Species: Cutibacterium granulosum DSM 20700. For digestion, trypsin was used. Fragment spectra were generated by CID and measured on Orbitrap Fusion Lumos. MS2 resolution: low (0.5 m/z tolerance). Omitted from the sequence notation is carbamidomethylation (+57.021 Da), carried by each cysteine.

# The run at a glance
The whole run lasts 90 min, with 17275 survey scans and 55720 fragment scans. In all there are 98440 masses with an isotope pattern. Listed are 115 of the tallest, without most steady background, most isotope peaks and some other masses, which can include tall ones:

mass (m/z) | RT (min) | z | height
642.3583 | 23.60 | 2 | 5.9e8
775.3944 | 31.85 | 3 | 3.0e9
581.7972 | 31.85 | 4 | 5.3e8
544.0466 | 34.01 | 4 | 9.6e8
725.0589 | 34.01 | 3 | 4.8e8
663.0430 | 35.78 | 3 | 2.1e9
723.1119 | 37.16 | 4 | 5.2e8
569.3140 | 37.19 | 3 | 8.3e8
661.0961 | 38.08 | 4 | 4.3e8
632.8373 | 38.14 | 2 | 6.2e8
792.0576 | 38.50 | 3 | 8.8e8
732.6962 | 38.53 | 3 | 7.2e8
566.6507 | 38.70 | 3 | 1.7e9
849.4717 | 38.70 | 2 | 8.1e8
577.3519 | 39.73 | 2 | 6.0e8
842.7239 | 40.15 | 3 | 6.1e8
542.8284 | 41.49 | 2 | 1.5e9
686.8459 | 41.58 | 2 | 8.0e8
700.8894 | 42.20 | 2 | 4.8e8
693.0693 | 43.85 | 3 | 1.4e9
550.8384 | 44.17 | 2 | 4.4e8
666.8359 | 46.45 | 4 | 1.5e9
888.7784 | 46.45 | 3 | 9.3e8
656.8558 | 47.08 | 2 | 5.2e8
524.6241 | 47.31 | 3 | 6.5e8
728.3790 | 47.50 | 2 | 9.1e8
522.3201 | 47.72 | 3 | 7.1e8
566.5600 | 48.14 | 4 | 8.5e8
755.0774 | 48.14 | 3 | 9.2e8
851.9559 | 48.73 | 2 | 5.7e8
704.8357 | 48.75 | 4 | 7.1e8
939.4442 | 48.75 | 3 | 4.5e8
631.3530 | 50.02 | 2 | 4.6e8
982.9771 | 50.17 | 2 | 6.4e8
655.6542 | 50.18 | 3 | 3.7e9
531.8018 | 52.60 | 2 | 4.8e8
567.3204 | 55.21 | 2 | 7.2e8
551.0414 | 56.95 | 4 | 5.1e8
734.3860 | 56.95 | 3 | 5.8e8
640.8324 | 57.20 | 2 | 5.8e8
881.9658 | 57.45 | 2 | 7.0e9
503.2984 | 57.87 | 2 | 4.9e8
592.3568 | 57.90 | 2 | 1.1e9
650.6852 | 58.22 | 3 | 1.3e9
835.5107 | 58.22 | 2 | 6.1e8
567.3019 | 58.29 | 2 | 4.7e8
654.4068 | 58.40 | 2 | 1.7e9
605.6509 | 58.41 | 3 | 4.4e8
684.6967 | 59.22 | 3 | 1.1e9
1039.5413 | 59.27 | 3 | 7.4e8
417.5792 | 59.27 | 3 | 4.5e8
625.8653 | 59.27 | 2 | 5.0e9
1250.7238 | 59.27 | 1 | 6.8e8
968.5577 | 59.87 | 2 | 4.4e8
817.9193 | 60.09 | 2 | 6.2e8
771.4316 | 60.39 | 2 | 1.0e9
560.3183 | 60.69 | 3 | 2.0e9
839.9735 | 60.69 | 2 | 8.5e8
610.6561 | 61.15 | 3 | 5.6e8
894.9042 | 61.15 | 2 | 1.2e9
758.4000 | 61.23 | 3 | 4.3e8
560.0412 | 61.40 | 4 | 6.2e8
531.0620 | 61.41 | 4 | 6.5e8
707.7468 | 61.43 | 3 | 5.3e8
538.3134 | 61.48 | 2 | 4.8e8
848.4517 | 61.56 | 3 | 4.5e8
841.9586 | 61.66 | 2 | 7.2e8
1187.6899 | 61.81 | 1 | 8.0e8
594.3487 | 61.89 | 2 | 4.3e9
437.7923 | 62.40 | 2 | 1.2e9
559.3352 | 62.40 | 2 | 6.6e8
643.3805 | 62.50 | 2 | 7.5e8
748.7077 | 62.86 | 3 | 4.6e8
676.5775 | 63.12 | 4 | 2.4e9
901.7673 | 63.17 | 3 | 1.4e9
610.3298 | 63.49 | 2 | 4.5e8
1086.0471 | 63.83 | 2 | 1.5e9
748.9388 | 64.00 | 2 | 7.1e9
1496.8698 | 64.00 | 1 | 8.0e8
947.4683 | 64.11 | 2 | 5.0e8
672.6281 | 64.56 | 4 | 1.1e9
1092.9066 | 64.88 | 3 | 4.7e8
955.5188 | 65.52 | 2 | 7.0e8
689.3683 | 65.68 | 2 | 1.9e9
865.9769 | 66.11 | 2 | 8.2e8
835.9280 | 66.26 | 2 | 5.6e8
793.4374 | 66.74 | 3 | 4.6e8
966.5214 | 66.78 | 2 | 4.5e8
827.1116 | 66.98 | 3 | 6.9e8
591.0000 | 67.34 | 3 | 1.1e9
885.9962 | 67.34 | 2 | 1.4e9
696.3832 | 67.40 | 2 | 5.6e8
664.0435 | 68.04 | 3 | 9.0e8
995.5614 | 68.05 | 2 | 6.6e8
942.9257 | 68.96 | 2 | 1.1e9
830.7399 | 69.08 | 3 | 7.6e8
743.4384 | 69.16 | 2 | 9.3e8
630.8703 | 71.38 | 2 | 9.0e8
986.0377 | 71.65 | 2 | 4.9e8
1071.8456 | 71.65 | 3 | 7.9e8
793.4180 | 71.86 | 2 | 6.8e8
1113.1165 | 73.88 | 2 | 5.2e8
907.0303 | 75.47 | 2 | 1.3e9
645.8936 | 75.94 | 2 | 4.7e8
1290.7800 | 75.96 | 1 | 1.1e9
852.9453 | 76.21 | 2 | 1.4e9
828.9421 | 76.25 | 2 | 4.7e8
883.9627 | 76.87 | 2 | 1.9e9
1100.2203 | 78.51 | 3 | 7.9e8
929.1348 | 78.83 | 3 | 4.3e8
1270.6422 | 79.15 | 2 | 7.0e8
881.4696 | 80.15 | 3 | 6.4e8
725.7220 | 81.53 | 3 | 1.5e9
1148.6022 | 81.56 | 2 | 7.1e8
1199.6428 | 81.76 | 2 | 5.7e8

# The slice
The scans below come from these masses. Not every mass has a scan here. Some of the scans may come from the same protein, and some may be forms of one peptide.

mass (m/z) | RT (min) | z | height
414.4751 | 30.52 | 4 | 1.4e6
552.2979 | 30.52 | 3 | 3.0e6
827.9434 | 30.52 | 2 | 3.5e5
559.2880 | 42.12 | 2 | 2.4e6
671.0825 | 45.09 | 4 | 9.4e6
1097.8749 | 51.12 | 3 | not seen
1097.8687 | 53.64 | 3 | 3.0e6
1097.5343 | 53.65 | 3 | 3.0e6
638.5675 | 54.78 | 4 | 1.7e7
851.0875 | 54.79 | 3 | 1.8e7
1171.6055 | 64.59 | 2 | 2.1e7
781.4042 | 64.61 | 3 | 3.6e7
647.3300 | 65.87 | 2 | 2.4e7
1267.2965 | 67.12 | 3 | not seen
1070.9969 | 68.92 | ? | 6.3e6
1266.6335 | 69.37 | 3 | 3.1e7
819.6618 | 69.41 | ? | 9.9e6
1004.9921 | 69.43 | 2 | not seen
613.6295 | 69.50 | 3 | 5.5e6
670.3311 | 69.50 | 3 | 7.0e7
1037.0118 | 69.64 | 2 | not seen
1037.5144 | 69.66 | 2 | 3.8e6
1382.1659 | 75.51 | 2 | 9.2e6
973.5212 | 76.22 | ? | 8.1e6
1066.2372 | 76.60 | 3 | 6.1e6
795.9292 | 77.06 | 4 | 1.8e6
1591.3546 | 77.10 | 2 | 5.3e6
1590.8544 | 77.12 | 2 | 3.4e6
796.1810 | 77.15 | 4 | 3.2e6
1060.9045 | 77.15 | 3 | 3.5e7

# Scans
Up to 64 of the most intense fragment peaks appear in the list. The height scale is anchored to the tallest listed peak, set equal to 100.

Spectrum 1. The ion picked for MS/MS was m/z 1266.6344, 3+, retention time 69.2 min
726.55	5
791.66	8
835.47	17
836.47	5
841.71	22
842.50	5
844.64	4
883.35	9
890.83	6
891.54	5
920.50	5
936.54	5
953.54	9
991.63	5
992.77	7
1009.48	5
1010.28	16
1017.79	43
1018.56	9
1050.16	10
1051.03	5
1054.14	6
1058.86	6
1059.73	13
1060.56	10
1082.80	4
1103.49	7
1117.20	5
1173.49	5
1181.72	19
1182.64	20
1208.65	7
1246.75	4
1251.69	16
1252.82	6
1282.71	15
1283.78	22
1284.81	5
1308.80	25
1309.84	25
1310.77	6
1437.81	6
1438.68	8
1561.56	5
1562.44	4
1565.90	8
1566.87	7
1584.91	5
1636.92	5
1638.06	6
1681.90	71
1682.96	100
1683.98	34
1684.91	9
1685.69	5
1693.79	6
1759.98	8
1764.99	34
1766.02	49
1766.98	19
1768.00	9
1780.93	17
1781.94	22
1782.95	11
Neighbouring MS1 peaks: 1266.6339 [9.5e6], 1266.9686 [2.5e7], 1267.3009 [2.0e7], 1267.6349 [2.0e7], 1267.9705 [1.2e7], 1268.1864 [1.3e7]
Fragment matches:
y15: 1681.90
y19(2+): 1017.79
b18: 1764.99
y12: 1308.80
y12 isotope: 1309.84
y15(2+): 841.71
y16 isotope: 1781.94
b11 or y23(2+): 1181.72
y16: 1780.93
y11: 1251.69
b12: 1282.71
b22-18(2+): 1050.16
b9: 953.54
b18(2+): 883.35
y7: 791.66
b15: 1565.90
b16 isotope: 1638.06
y11 isotope: 1252.82
y13: 1437.81
b17: 1693.79
y14: 1584.91
b9-17: 936.54
y9: 991.63
b16: 1636.92
y8: 920.50
b7: 726.55
y22(2+): 1117.20
Candidate sequences: {"THVPYGAQVEVTPGEAGAPGVVPFEGPYAEIANQAFK": 0.99}

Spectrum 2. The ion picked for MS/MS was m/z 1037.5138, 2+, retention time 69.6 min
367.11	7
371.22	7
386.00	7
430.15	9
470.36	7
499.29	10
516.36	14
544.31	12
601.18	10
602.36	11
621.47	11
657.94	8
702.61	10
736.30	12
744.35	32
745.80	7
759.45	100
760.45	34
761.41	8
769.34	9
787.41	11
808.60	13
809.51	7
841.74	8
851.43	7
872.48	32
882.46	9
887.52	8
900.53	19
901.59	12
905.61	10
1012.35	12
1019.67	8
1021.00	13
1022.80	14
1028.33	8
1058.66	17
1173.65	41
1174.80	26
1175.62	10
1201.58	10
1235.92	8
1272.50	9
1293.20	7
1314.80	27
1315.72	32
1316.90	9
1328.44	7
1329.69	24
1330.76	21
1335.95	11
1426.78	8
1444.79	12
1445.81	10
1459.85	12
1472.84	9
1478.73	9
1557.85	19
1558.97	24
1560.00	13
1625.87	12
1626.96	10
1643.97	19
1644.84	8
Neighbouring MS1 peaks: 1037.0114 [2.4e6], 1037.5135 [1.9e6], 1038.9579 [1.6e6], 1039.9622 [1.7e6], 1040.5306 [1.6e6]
Fragment matches:
y8: 759.45
y11: 1173.65
y8 isotope: 760.45
b7: 744.35
y9: 872.48
b12: 1314.80
y11 isotope: 1174.80
y13: 1329.69
y13 isotope: 1330.76
b9: 900.53
y15: 1557.85
b16: 1643.97
y10: 1058.66
b5: 516.36
b16-18: 1625.87
y14: 1444.79
b9 isotope: 901.59
y5: 544.31
b16-18 isotope: 1626.96
y14 isotope: 1445.81
b11: 1201.58
b9-18: 882.46
b14: 1472.84
parent-18(2+): 1028.33
b16 isotope: 1644.84
y14-18: 1426.78
Candidate sequences: {"TETAILDGVDWLGTGNPADK at M+1": 0.99}

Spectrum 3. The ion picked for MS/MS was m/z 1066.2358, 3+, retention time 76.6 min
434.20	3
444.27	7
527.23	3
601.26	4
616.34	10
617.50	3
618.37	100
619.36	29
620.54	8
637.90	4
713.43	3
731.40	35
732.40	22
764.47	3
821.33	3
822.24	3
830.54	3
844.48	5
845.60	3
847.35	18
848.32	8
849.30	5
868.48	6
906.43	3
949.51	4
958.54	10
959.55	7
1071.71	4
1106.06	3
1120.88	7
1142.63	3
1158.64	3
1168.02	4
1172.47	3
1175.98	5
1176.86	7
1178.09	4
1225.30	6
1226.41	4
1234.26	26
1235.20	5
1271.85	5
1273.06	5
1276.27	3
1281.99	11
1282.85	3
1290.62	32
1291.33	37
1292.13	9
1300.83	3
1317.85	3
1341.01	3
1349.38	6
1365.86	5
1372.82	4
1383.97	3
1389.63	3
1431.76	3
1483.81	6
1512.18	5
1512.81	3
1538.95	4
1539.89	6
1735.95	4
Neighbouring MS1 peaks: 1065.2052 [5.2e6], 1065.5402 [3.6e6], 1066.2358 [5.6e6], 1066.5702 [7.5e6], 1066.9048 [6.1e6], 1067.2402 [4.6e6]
Fragment matches:
y5: 618.37
y6: 731.40
b24(2+): 1290.62
y5 isotope: 619.36
y6 isotope: 732.40
y16-18(2+) or y16-17(2+): 847.35
y8: 958.54
y8 isotope: 959.55
b14-18: 1539.89
y11: 1271.85
y7: 844.48
y9: 1071.71
y14: 1538.95
y3: 434.20
y7 isotope: 845.60
y6-18: 713.43
y10: 1142.63
Candidate sequences: {"M[+15.9949]WTRPSLSVLAIDATPVAEAINILPSVCR": 0.90}

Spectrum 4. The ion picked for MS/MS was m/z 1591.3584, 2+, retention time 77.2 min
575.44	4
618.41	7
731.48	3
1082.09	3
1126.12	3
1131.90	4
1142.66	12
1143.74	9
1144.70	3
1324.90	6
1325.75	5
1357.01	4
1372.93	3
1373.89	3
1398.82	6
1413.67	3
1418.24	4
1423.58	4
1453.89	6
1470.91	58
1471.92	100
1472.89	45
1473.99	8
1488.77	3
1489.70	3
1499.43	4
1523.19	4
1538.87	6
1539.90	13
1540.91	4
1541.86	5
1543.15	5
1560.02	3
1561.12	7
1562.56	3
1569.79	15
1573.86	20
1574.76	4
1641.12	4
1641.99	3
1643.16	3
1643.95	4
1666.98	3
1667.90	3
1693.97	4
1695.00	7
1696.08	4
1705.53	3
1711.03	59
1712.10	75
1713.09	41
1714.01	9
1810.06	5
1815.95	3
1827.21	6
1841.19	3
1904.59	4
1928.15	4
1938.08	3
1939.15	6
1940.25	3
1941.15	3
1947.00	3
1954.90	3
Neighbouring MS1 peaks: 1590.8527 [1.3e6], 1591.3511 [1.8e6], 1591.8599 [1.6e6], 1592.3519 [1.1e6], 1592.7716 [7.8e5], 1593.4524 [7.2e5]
Fragment matches:
y16: 1711.03
b13: 1470.91
y10: 1142.66
y5: 618.41
b13-17: 1453.89
y14: 1538.87
y18: 1939.15
b14: 1541.86
y16-17: 1693.97
b4: 575.44
y18 isotope: 1940.25
Candidate sequences: {"MWTRPSLSVLAIDATPVAEAINILPSVCR at M+1": 0.80, "MWTRPSLSVLAIDATPVAEAIN[+0.9840]ILPSVCR": 0.05}
Deamidation and a 13C precursor both add about 1 Da.

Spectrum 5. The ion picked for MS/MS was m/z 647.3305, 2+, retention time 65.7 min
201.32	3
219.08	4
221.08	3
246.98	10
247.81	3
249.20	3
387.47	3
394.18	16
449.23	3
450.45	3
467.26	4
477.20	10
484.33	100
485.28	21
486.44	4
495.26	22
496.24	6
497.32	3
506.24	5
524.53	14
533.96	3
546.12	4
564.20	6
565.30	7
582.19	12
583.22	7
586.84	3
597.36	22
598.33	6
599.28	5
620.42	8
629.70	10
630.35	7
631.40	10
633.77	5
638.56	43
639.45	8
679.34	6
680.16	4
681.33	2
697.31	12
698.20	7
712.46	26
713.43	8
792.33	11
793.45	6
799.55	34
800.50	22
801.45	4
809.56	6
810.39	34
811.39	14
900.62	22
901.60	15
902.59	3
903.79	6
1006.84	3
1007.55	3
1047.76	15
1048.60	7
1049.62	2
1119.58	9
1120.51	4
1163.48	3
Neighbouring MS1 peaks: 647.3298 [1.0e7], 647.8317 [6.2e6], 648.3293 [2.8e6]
Fragment matches:
y4: 484.33
parent-18(2+): 638.56
y7: 799.55
b7: 810.39
y6: 712.46
y5: 597.36
y7 isotope: 800.50
b4: 495.26
y8: 900.62
y4 isotope: 485.28
b3: 394.18
y8 isotope: 901.60
y9: 1047.76
b7 isotope: 811.39
y9(2+): 524.53
b5: 582.19
b6: 697.31
b7-18: 792.33
b4-18: 477.20
b2: 246.98
b10: 1119.58
y6 isotope: 713.43
y9 isotope: 1048.60
b7-18 isotope: 793.45
b4 isotope: 496.24
y5 isotope: 598.33
b5-18: 564.20
b6-18: 679.34
a2: 219.08
b10 isotope: 1120.51
Candidate sequences: {"MDFTSDLPVLR": 0.99}

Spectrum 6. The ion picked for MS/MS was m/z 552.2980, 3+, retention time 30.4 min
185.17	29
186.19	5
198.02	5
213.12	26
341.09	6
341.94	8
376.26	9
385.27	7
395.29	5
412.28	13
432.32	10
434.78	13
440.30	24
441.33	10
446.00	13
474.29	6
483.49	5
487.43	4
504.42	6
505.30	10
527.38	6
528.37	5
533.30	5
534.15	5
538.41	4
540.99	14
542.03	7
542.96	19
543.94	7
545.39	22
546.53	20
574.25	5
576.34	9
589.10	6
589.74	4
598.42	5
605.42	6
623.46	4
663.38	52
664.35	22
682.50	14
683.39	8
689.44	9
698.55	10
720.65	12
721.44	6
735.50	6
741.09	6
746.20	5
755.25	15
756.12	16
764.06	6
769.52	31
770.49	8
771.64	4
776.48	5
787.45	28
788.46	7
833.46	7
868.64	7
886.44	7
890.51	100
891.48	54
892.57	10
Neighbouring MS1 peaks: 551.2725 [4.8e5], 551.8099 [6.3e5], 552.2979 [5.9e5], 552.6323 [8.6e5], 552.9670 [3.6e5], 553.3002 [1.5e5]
Fragment matches:
y7: 769.52
b9: 787.45
y5: 545.39
y15(2+): 756.12
b16(2+): 755.25
y6: 682.50
y8(2+) or b10-18(2+): 434.78
y14(2+): 720.65
b15(2+): 698.55
y4: 432.32
b15-18(2+): 689.44
y7 isotope: 770.49
b9 isotope: 788.46
y8: 868.64
b10: 886.44
y5-18: 527.38
y12(2+): 605.42
b6: 574.25
b11(2+): 487.43
Candidate sequences: {"GSADDKGGVVSHLTALK": 0.99}

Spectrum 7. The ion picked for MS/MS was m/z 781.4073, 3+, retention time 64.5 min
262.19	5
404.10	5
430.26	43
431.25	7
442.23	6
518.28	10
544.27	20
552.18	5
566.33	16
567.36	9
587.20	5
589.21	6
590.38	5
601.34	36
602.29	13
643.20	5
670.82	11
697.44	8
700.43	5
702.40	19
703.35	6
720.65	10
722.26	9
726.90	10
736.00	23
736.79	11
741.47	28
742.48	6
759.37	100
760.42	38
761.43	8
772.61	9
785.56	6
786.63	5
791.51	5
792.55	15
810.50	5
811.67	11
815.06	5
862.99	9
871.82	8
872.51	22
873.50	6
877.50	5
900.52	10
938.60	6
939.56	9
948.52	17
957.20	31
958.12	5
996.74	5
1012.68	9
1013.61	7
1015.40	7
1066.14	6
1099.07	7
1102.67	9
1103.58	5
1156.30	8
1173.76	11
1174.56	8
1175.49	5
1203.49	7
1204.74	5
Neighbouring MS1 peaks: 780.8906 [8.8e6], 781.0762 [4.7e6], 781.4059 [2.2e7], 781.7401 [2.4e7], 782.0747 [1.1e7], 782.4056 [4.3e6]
Fragment matches:
y8: 759.37
y4: 430.26
y8 isotope: 760.42
y6 or b5: 601.34
b18(2+): 957.20
y8-18: 741.47
b13(2+): 736.00
y9: 872.51
y5: 544.27
y7: 702.40
b14(2+): 792.55
b13-18(2+): 726.90
y17(2+) or b16(2+): 871.82
y4 isotope: 431.25
b9: 1013.61
y9 isotope: 873.50
b7: 785.56
y8-18 isotope: 742.48
y7 isotope: 703.35
y2: 262.19
Candidate sequences: {"LRTETAILDGVDWLGTGNPADK": 0.99}

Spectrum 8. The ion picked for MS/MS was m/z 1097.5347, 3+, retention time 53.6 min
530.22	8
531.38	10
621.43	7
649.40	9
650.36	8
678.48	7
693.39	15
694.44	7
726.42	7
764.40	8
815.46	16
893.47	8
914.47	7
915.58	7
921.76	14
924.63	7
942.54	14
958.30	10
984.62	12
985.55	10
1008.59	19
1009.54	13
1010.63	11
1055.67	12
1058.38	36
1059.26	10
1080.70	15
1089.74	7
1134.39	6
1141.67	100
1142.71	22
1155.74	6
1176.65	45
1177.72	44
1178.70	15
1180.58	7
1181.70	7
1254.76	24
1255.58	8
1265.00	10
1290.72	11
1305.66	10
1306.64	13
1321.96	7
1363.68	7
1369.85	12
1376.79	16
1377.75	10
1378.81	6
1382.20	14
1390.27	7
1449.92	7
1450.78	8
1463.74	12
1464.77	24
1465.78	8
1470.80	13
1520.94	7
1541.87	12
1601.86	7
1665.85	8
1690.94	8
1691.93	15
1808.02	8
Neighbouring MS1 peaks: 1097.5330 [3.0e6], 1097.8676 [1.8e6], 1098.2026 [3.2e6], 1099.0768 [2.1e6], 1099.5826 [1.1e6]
Fragment matches:
y22(2+) or b23(2+): 1141.67
y10: 1176.65
b21(2+): 1058.38
y8 or b9: 1008.59
y12: 1376.79
y5: 693.39
y17(2+): 921.76
y13: 1463.74
b20-18(2+): 984.62
b26-18(2+): 1290.72
y12 isotope: 1377.75
y11: 1305.66
b19(2+): 958.30
b6: 649.40
b7: 764.40
b17: 1690.94
y4: 530.22
b8: 893.47
b14 isotope: 1450.78
a6: 621.43
y25(2+): 1321.96
b11: 1180.58
y26(2+): 1390.27
b18(2+): 914.47
b15: 1520.94
y5 isotope: 694.44
b14: 1449.92
Candidate sequences: {"LLATLHDEN[+0.9840]GDVAVAGLHSAEPASVEYPEER": 0.90}

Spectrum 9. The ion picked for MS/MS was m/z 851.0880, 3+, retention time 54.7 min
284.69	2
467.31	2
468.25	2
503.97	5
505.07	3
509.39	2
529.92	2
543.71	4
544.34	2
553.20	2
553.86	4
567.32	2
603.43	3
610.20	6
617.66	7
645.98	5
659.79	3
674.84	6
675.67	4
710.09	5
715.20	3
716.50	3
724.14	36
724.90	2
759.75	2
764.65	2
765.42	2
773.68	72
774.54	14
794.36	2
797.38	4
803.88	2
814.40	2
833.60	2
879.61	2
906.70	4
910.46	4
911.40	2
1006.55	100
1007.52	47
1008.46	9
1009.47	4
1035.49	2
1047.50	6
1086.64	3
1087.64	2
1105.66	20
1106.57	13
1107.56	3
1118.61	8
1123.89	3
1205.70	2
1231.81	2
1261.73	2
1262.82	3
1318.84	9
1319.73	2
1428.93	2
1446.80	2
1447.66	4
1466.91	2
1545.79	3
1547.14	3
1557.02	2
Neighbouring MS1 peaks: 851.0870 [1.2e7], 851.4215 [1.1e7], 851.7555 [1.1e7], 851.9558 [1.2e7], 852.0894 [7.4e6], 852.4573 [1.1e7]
Fragment matches:
y9: 1006.55
b15(2+): 773.68
y9 isotope: 1007.52
b14(2+): 724.14
y10: 1105.66
y10 isotope: 1106.57
y13: 1318.84
b11(2+): 617.66
y5: 610.20
b12(2+): 645.98
y9(2+): 503.97
b15: 1545.79
b10: 1086.64
y13(2+): 659.79
y12: 1261.73
b17(2+): 879.61
y13 isotope: 1319.73
b14: 1446.80
b4: 467.31
Candidate sequences: {"TLDHPLHSGQFGGVVPDALTAMCK": 0.90}

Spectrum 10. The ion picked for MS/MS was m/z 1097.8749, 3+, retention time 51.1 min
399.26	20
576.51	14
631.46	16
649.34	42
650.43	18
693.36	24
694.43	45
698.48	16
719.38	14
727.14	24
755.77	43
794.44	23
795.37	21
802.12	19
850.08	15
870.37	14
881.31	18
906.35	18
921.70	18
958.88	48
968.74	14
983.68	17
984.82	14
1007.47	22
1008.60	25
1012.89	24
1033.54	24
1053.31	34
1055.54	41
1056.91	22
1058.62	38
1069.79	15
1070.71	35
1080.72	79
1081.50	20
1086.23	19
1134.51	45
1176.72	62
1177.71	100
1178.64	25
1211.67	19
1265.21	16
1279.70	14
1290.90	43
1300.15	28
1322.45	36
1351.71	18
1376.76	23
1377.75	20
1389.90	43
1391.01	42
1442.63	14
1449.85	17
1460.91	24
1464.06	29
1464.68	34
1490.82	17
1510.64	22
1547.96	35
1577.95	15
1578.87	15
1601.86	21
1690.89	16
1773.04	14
Fragment matches:
y10: 1176.72
y26(2+): 1389.90
b6: 649.34
y8: 1008.60
y5: 693.36
y12: 1376.76
b9: 1007.47
y12 isotope: 1377.75
b4: 399.26
y25(3+): 881.31
b6 isotope: 650.43
y7 or y17(2+): 921.70
b6-18: 631.46
Candidate sequences: {"LLATLHDENGDVAVAGLHSAEPASVEYPEER at M+2": 0.50, "LLATLHDEN[+0.9840]GDVAVAGLHSAEPASVEYPEER at M+1": 0.40}
Deamidation and a 13C precursor both add about 1 Da.

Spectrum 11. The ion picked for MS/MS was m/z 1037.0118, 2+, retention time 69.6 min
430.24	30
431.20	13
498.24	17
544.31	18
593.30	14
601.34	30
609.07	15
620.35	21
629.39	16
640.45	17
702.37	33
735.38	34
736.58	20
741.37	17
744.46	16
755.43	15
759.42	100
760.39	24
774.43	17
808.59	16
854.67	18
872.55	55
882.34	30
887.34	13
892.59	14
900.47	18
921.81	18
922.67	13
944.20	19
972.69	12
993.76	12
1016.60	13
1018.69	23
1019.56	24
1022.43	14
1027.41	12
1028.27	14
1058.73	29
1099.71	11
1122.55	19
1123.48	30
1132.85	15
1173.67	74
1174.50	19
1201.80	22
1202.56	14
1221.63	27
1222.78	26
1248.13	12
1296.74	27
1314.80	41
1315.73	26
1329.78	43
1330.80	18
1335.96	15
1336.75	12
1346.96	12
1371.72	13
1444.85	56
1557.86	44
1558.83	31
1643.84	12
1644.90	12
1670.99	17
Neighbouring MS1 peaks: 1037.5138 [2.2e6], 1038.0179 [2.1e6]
Against scan 7, the neutral mass is about 269.19 Da lighter. Recurring here: scan 7's y4, y5, y7, y8 and y9. Moved by the same mass: scan 7's b9 to 744.46 (b7 here).
Fragment matches:
y8: 759.42
y11: 1173.67
y14: 1444.85
y9: 872.55
y15: 1557.86
y13: 1329.78
b12: 1314.80
y7: 702.37
y15 isotope: 1558.83
y4: 430.24
y6: 601.34
y10: 1058.73
b12-18: 1296.74
b12 isotope: 1315.73
y8 isotope: 760.39
b11: 1201.80
y11 isotope: 1174.50
b9: 900.47
y13 isotope: 1330.80
y5: 544.31
y8-18: 741.37
b5-18: 498.24
y16: 1670.99
b7: 744.46
b6: 629.39
parent-18(2+): 1028.27
b13: 1371.72
b16: 1643.84
b16 isotope: 1644.90
Candidate sequences: {"TETAILDGVDWLGTGNPADK": 0.99}

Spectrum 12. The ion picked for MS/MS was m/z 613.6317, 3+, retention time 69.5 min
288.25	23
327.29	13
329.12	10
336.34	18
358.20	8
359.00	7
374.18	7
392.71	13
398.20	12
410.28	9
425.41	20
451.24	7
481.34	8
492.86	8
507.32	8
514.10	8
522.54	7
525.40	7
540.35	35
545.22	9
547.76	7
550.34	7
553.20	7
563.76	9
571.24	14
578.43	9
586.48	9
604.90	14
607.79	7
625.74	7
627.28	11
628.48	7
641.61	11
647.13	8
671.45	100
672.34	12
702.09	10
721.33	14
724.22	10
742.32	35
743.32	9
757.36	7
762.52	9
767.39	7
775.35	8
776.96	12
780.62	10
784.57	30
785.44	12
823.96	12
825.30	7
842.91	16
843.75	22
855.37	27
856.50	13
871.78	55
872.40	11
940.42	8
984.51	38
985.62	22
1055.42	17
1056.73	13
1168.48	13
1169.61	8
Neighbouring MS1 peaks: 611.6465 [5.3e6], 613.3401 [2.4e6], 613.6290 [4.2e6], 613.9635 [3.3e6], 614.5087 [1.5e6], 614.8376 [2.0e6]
Fragment matches:
y5: 671.45
y16(2+): 871.78
y8 or b10: 984.51
y4: 540.35
b8: 742.32
y6: 784.57
b9 or y7: 855.37
y2: 288.25
y3: 425.41
y5(2+): 336.34
b11: 1055.42
y15(2+): 842.91
y12(2+): 721.33
b4: 327.29
y6(2+): 392.71
b12: 1168.48
y5 isotope: 672.34
b5: 398.20
b16-18(2+): 823.96
y6 isotope: 785.44
b7: 627.28
b13-18(2+): 641.61
y8(3+): 329.12
b8 isotope: 743.32
b12 isotope: 1169.61
b6-18 or y12(3+): 481.34
parent-18(3+): 607.79
Candidate sequences: {"PGGDATQDLEALMDHLR": 0.99}

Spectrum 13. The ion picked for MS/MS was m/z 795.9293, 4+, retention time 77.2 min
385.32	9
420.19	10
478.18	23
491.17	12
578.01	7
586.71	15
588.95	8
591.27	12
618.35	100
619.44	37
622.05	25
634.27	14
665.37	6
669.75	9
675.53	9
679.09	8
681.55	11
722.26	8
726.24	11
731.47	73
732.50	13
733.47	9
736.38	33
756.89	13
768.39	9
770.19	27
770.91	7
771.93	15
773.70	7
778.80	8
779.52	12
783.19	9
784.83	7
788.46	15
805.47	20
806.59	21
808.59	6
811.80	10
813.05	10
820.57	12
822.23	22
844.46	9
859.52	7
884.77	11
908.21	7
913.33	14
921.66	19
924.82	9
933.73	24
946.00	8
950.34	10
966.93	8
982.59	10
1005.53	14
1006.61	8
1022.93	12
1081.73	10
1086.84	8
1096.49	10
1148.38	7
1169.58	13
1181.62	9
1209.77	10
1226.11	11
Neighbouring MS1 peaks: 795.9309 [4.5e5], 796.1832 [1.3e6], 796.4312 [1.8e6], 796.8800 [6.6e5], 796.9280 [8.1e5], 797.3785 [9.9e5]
Compared with scan 3, this peptide measures about 16.00 Da lighter. Shared peaks include that scan's y5, y6 and y7.
Fragment matches:
y5: 618.35
y6: 731.47
y5 isotope: 619.44
b13(2+): 736.38
y14(2+): 770.19
b11(2+): 622.05
b15(2+): 822.23
y17(2+): 913.33
y19(2+): 1005.53
y6 isotope: 732.50
b22(2+): 1169.58
y15(2+): 820.57
b15-18(2+): 813.05
y7: 844.46
Candidate sequences: {"MWTRPSLSVLAIDATPVAEAINILPSVCR": 0.90}

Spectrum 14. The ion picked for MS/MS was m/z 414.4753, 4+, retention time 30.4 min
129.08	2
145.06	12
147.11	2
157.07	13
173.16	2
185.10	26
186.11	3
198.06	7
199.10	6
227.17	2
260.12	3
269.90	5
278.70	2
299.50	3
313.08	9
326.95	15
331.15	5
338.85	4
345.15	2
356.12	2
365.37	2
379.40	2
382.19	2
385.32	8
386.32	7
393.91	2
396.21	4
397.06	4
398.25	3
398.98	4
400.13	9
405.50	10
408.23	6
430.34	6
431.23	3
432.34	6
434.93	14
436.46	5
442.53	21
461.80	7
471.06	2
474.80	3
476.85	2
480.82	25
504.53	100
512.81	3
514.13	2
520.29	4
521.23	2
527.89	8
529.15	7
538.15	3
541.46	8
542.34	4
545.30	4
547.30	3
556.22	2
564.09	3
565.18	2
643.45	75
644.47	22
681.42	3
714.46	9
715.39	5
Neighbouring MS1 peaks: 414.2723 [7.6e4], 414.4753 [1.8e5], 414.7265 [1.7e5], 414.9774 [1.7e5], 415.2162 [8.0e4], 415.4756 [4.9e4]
Fragment matches:
y15(3+): 504.53
y14(3+): 480.82
y13(3+) or b14(3+): 442.53
y8(2+) or b10-18(2+): 434.93
b2: 145.06
b4-18 or y3-18: 313.08
y4: 432.34
y5: 545.30
y2: 260.12
y1: 147.11
Candidate sequences: {"GSADDKGGVVSHLTALK": 0.99}

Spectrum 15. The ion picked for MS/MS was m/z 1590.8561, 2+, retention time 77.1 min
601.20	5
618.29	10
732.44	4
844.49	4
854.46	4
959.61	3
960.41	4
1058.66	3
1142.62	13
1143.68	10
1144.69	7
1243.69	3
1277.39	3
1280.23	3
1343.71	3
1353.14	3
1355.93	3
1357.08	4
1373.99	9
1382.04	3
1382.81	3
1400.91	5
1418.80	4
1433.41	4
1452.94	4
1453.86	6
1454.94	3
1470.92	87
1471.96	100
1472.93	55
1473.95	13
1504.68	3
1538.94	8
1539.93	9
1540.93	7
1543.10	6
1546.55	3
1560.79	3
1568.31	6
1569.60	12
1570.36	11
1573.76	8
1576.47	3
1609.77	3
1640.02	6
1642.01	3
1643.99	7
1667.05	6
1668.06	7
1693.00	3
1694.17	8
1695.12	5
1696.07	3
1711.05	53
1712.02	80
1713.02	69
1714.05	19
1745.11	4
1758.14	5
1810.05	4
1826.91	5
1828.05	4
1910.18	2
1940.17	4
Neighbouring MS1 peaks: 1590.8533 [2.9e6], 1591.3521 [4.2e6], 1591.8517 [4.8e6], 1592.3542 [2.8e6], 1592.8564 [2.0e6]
Compared with scan 3, the neutral mass is about 15.99 Da lighter. The peaks in common include that scan's y5, y10 and y14.
Fragment matches:
b13: 1470.92
a16: 1712.02
y16: 1711.05
y10: 1142.62
y5: 618.29
y14 isotope: 1539.93
y16-17: 1694.17
y14: 1538.94
b13-17: 1453.86
y15: 1640.02
y16-17 isotope: 1695.12
b7-18: 854.46
b13-18: 1452.94
b9: 1058.66
y26(2+): 1382.04
b13-17 isotope: 1454.94
b12: 1355.93
y16-18: 1693.00
b8: 959.61
b18: 1910.18
Candidate sequences: {"MWTRPSLSVLAIDATPVAEAINILPSVCR": 0.90}

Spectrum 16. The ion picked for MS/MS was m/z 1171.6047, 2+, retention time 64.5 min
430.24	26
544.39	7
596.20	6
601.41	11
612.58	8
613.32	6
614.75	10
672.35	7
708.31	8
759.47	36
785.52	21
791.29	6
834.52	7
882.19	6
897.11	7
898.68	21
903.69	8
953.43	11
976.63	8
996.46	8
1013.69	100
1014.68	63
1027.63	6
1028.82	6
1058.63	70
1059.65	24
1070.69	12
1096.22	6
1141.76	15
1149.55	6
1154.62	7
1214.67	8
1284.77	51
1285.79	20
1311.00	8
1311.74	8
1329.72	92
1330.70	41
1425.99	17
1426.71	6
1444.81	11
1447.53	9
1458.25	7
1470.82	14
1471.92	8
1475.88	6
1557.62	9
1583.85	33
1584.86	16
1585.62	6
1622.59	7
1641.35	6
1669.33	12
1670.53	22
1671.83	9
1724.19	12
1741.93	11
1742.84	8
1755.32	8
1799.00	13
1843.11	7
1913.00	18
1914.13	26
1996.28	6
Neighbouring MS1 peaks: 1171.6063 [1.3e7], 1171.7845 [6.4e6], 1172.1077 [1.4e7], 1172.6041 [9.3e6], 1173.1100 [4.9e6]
The same neutral mass as scan 7, in a different charge state and at about the same time. Shared peaks include that scan's b7, b9, y4, y5 and y8.
Fragment matches:
b9: 1013.69
y13: 1329.72
y10: 1058.63
b9 isotope: 1014.68
b12: 1284.77
y13 isotope: 1330.70
y8: 759.47
b14: 1583.85
y4: 430.24
b18 isotope: 1914.13
y10 isotope: 1059.65
b8: 898.68
b7: 785.52
b12 isotope: 1285.79
b18: 1913.00
b14 isotope: 1584.86
a11: 1141.76
b13: 1470.82
b17: 1799.00
b10: 1070.69
y17 or b16: 1741.93
y14: 1444.81
b5 or y6: 601.41
y13-18: 1311.74
b13 isotope: 1471.92
y5: 544.39
y18: 1843.11
b6: 672.35
y14-18: 1426.71
Candidate sequences: {"LRTETAILDGVDWLGTGNPADK": 0.99}

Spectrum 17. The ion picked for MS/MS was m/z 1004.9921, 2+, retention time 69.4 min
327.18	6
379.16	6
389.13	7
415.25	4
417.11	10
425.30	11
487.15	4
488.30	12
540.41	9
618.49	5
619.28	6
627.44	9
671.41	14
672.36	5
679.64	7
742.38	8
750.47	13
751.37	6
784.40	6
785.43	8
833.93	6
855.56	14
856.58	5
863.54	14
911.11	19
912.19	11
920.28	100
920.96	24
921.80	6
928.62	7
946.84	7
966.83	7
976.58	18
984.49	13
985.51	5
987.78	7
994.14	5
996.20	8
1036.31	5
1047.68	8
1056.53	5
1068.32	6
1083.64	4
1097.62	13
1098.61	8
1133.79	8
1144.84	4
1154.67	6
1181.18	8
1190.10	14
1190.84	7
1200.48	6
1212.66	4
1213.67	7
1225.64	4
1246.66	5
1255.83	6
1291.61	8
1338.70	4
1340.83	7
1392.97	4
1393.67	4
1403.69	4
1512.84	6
Relative to scan 12, the neutral mass is about 170.10 Da heavier. Recurring here: scan 12's y3, y5 and y6. Moved by the same mass: scan 12's b11 to 1225.64 (b13 here), b12 to 1338.70 (b14 here).
Fragment matches:
y17(2+): 920.28
y17-18(2+): 911.11
y7: 855.56
y5: 671.41
y9: 1097.62
y8: 984.49
y3: 425.30
y4 or a7: 540.41
parent-18(2+): 996.20
y9 isotope: 1098.61
y11: 1340.83
y6: 784.40
y13: 1512.84
b12: 1154.67
y7 isotope: 856.58
y8 isotope: 985.51
y5 isotope: 672.36
b13: 1225.64
b14: 1338.70
y10: 1212.66
Candidate sequences: {"VAPGGDATQDLEALMDHLR": 0.99}

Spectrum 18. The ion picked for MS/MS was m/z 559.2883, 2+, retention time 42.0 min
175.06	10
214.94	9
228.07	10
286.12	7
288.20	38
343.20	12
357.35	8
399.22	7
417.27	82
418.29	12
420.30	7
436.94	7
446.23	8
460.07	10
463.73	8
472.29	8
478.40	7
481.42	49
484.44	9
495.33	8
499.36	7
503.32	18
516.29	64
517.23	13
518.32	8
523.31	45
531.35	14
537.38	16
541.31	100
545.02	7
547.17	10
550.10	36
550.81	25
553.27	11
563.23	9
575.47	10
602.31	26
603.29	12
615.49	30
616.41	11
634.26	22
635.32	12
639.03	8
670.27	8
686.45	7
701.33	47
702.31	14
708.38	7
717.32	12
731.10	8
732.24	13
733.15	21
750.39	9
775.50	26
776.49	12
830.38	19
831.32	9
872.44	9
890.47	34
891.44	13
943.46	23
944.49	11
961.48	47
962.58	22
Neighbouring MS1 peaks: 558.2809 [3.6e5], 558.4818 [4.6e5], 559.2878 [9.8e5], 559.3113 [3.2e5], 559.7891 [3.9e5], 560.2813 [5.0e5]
Fragment matches:
y3: 417.27
y4: 516.29
y8(2+): 481.42
y8: 961.48
b7: 701.33
y2: 288.20
parent-18(2+): 550.10
y7: 890.47
y5: 615.49
y6: 775.50
b6: 602.31
b9: 943.46
y8 isotope: 962.58
b8: 830.38
b5: 503.32
b7 isotope: 702.31
y7 isotope: 891.44
y4 isotope: 517.23
y6 isotope: 776.49
b4: 343.20
b6 isotope: 603.29
y3 isotope: 418.29
y5 isotope: 616.41
b3: 228.07
y1: 175.06
b8 isotope: 831.32
y7-18: 872.44
y4-17: 499.36
y3-18: 399.22
Candidate sequences: {"GVADCVVELR": 0.99}

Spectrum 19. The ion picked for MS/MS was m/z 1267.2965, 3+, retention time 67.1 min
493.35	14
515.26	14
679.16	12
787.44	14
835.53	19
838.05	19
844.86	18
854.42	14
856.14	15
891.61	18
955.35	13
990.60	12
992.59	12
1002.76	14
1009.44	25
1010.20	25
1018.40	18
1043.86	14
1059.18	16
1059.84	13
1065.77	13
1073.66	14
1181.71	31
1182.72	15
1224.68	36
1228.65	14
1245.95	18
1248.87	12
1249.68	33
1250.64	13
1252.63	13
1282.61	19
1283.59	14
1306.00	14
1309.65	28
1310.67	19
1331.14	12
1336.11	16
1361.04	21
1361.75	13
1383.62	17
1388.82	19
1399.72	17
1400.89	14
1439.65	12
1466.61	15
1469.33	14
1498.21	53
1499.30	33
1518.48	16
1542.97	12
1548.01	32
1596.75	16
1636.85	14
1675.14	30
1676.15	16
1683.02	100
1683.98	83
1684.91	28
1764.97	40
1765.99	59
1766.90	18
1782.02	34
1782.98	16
Fragment matches:
y15 or y33(2+): 1683.02
b18: 1764.97
y16: 1782.02
b11: 1181.71
y12: 1309.65
b12: 1282.61
y12 isotope: 1310.67
b25(2+): 1245.95
y19(2+): 1018.40
y16(2+): 891.61
b22(2+): 1059.18
b32(2+): 1596.75
y16 isotope: 1782.98
b11 isotope: 1182.72
y4: 493.35
b12 isotope: 1283.59
b8: 854.42
b16: 1636.85
y11: 1252.63
b13-18: 1361.75
y9: 992.59
Candidate sequences: {"THVPYGAQVEVTPGEAGAPGVVPFEGPYAEIAN[+0.9840]QAFK at M+1": 0.90}

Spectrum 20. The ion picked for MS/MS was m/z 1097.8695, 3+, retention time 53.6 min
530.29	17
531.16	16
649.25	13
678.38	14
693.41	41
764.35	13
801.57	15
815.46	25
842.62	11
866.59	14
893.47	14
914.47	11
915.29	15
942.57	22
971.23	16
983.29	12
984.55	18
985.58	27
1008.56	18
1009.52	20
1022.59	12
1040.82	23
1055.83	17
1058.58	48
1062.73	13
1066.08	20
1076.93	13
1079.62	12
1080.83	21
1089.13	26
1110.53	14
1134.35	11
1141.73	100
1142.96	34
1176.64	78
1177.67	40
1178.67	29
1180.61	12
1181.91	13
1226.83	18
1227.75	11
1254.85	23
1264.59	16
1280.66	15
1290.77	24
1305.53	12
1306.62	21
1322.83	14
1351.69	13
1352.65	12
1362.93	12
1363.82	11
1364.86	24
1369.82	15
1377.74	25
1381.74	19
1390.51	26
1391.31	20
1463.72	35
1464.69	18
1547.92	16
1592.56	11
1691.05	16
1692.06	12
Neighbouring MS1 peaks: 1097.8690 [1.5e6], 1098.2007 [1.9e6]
Fragment matches:
y22(2+) or b23(2+): 1141.73
y10: 1176.64
y5: 693.41
y10 isotope: 1177.67
y13: 1463.72
y26(2+): 1390.51
b26-18(2+): 1290.77
y13 isotope: 1464.69
y8 or b9: 1008.56
y4: 530.29
b17: 1691.05
y18(2+): 971.23
b8: 893.47
b7: 764.35
y9: 1079.62
b11: 1180.61
y11: 1305.53
b17 isotope: 1692.06
b18(2+): 914.47
Candidate sequences: {"LLATLHDEN[+0.9840]GDVAVAGLHSAEPASVEYPEER at M+1": 0.90}

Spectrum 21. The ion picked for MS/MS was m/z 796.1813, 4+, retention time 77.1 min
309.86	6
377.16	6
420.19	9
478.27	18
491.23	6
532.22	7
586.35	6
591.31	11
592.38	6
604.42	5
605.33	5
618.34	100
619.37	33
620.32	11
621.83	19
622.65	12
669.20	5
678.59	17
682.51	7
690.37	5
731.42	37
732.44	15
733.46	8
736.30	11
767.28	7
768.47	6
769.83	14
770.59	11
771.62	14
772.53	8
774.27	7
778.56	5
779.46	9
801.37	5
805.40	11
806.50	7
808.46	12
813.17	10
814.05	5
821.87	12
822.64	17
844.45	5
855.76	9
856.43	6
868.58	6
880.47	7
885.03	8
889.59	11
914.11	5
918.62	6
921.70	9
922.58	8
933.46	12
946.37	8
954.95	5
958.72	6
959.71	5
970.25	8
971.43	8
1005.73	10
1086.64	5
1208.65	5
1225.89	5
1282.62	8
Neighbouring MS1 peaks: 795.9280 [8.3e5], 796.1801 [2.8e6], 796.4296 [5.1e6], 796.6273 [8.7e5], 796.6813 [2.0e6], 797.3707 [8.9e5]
Fragment matches:
y5: 618.34
y6: 731.42
y5 isotope: 619.37
b11(2+): 621.83
b12(2+): 678.59
y6 isotope: 732.44
y14(2+): 769.83
b14(2+): 771.62
b15(2+): 821.87
b15-18(2+): 813.17
y19(2+): 1005.73
y26(3+): 921.70
y16(2+): 855.76
y18(2+): 970.25
b24(2+): 1282.62
b10(2+): 586.35
y5(2+): 309.86
y7: 844.45
Candidate sequences: {"MWTRPSLSVLAIDATPVAEAINILPSVCR at M+1": 0.90}

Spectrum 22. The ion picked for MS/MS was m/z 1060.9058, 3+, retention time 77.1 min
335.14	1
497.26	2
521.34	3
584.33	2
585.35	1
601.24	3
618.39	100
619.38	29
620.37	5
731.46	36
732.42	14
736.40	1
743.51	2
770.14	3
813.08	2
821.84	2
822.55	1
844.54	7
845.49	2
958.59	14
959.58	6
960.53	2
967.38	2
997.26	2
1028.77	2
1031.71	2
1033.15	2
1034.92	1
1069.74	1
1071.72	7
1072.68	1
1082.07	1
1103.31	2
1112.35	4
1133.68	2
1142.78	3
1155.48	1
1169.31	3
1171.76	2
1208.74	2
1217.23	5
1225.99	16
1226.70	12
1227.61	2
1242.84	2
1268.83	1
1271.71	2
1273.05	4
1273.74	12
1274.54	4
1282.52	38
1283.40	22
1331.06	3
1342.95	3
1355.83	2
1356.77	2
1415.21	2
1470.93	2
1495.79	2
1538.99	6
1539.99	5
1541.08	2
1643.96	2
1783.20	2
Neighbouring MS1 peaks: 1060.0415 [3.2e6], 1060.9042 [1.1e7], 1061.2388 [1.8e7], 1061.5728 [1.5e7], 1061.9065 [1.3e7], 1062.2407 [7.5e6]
Same neutral mass as scan 15, in a different charge state and at about the same time. Recurring here: scan 15's b8, b13, y5, y10 and y14.
Fragment matches:
y5: 618.39
b24(2+): 1282.52
y6: 731.46
y5 isotope: 619.38
b23(2+): 1225.99
y6 isotope: 732.42
y8: 958.59
y9: 1071.72
y7: 844.54
y14: 1538.99
b8: 959.58
y14 isotope: 1539.99
y10: 1142.78
y4: 521.34
y12: 1342.95
b25(2+): 1331.06
b22(2+): 1169.31
y14(2+): 770.14
b13: 1470.93
b10: 1171.76
b8 isotope: 960.53
y7 isotope: 845.49
y9 isotope: 1072.68
Candidate sequences: {"MWTRPSLSVLAIDATPVAEAINILPSVCR": 0.99}

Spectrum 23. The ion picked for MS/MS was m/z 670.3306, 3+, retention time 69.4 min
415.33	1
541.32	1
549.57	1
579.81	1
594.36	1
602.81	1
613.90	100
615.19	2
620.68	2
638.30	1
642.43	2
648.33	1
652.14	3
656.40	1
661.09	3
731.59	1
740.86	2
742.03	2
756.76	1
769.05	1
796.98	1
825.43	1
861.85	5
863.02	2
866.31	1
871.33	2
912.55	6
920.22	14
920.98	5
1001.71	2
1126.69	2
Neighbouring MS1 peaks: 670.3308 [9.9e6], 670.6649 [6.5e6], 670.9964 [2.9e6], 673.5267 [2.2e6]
Fragment matches:
y17(2+): 920.22
b10: 912.55
b17(2+): 861.85
b14-18(2+): 661.09
Candidate sequences: {"VAPGGDATQDLEALMDHLR": 0.90}

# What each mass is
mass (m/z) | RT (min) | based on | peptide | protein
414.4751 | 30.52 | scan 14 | GSADDKGGVVSHLTALK | Peptidase M20 dimerisation domain-containing protein (A0A9X5LVP6)
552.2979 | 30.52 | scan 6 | GSADDKGGVVSHLTALK | Peptidase M20 dimerisation domain-containing protein (A0A9X5LVP6)
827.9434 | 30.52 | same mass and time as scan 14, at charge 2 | GSADDKGGVVSHLTALK | Peptidase M20 dimerisation domain-containing protein (A0A9X5LVP6)
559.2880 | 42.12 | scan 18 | GVADCVVELR | Peptidase M20 dimerisation domain-containing protein (A0A9X5LVP6)
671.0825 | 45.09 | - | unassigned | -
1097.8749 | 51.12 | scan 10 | LLATLHDENGDVAVAGLHSAEPASVEYPEER at M+2 (uncertain) | Peptidase M20 dimerisation domain-containing protein (A0A9X5LVP6)
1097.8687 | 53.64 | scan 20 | LLATLHDEN[+0.9840]GDVAVAGLHSAEPASVEYPEER at M+1 | Peptidase M20 dimerisation domain-containing protein (A0A9X5LVP6)
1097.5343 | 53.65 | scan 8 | LLATLHDEN[+0.9840]GDVAVAGLHSAEPASVEYPEER | Peptidase M20 dimerisation domain-containing protein (A0A9X5LVP6)
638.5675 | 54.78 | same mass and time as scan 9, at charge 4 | TLDHPLHSGQFGGVVPDALTAMCK | Peptidase M20 dimerisation domain-containing protein (A0A9X5LVP6)
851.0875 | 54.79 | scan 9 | TLDHPLHSGQFGGVVPDALTAMCK | Peptidase M20 dimerisation domain-containing protein (A0A9X5LVP6)
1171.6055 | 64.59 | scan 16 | LRTETAILDGVDWLGTGNPADK | Peptidase M20 dimerisation domain-containing protein (A0A9X5LVP6)
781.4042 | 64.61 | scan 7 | LRTETAILDGVDWLGTGNPADK | Peptidase M20 dimerisation domain-containing protein (A0A9X5LVP6)
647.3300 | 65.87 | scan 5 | MDFTSDLPVLR | Peptidase M20 dimerisation domain-containing protein (A0A9X5LVP6)
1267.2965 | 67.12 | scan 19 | THVPYGAQVEVTPGEAGAPGVVPFEGPYAEIAN[+0.9840]QAFK at M+1 | Peptidase M20 dimerisation domain-containing protein (A0A9X5LVP6)
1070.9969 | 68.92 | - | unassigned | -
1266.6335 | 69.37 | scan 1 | THVPYGAQVEVTPGEAGAPGVVPFEGPYAEIANQAFK | Peptidase M20 dimerisation domain-containing protein (A0A9X5LVP6)
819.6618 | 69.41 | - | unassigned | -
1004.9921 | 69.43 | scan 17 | VAPGGDATQDLEALMDHLR | Peptidase M20 dimerisation domain-containing protein (A0A9X5LVP6)
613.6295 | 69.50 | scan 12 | PGGDATQDLEALMDHLR | Peptidase M20 dimerisation domain-containing protein (A0A9X5LVP6)
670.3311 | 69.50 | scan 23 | VAPGGDATQDLEALMDHLR | Peptidase M20 dimerisation domain-containing protein (A0A9X5LVP6)
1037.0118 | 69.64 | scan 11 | TETAILDGVDWLGTGNPADK | Peptidase M20 dimerisation domain-containing protein (A0A9X5LVP6)
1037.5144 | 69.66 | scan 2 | TETAILDGVDWLGTGNPADK at M+1 | Peptidase M20 dimerisation domain-containing protein (A0A9X5LVP6)
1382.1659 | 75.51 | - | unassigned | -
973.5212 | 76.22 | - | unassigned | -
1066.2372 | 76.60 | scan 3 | M[+15.9949]WTRPSLSVLAIDATPVAEAINILPSVCR | Peptidase M20 dimerisation domain-containing protein (A0A9X5LVP6)
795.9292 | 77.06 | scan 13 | MWTRPSLSVLAIDATPVAEAINILPSVCR | Peptidase M20 dimerisation domain-containing protein (A0A9X5LVP6)
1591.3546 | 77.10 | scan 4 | MWTRPSLSVLAIDATPVAEAINILPSVCR at M+1 (uncertain) | Peptidase M20 dimerisation domain-containing protein (A0A9X5LVP6)
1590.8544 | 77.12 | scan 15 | MWTRPSLSVLAIDATPVAEAINILPSVCR | Peptidase M20 dimerisation domain-containing protein (A0A9X5LVP6)
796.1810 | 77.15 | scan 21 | MWTRPSLSVLAIDATPVAEAINILPSVCR at M+1 | Peptidase M20 dimerisation domain-containing protein (A0A9X5LVP6)
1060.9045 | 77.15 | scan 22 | MWTRPSLSVLAIDATPVAEAINILPSVCR | Peptidase M20 dimerisation domain-containing protein (A0A9X5LVP6)

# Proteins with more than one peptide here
- Scans 1, 2, 3, 4, 5, 6, 7, 8, 9, 10, 11, 12, 13, 14, 15, 16, 17, 18, 19, 20, 21, 22 and 23: 11 peptides of Peptidase M20 dimerisation domain-containing protein (L860_00695, A0A9X5LVP6). These scans cover residues 1-11, 121-137, 199-314 and 321-376 of its 447 residues.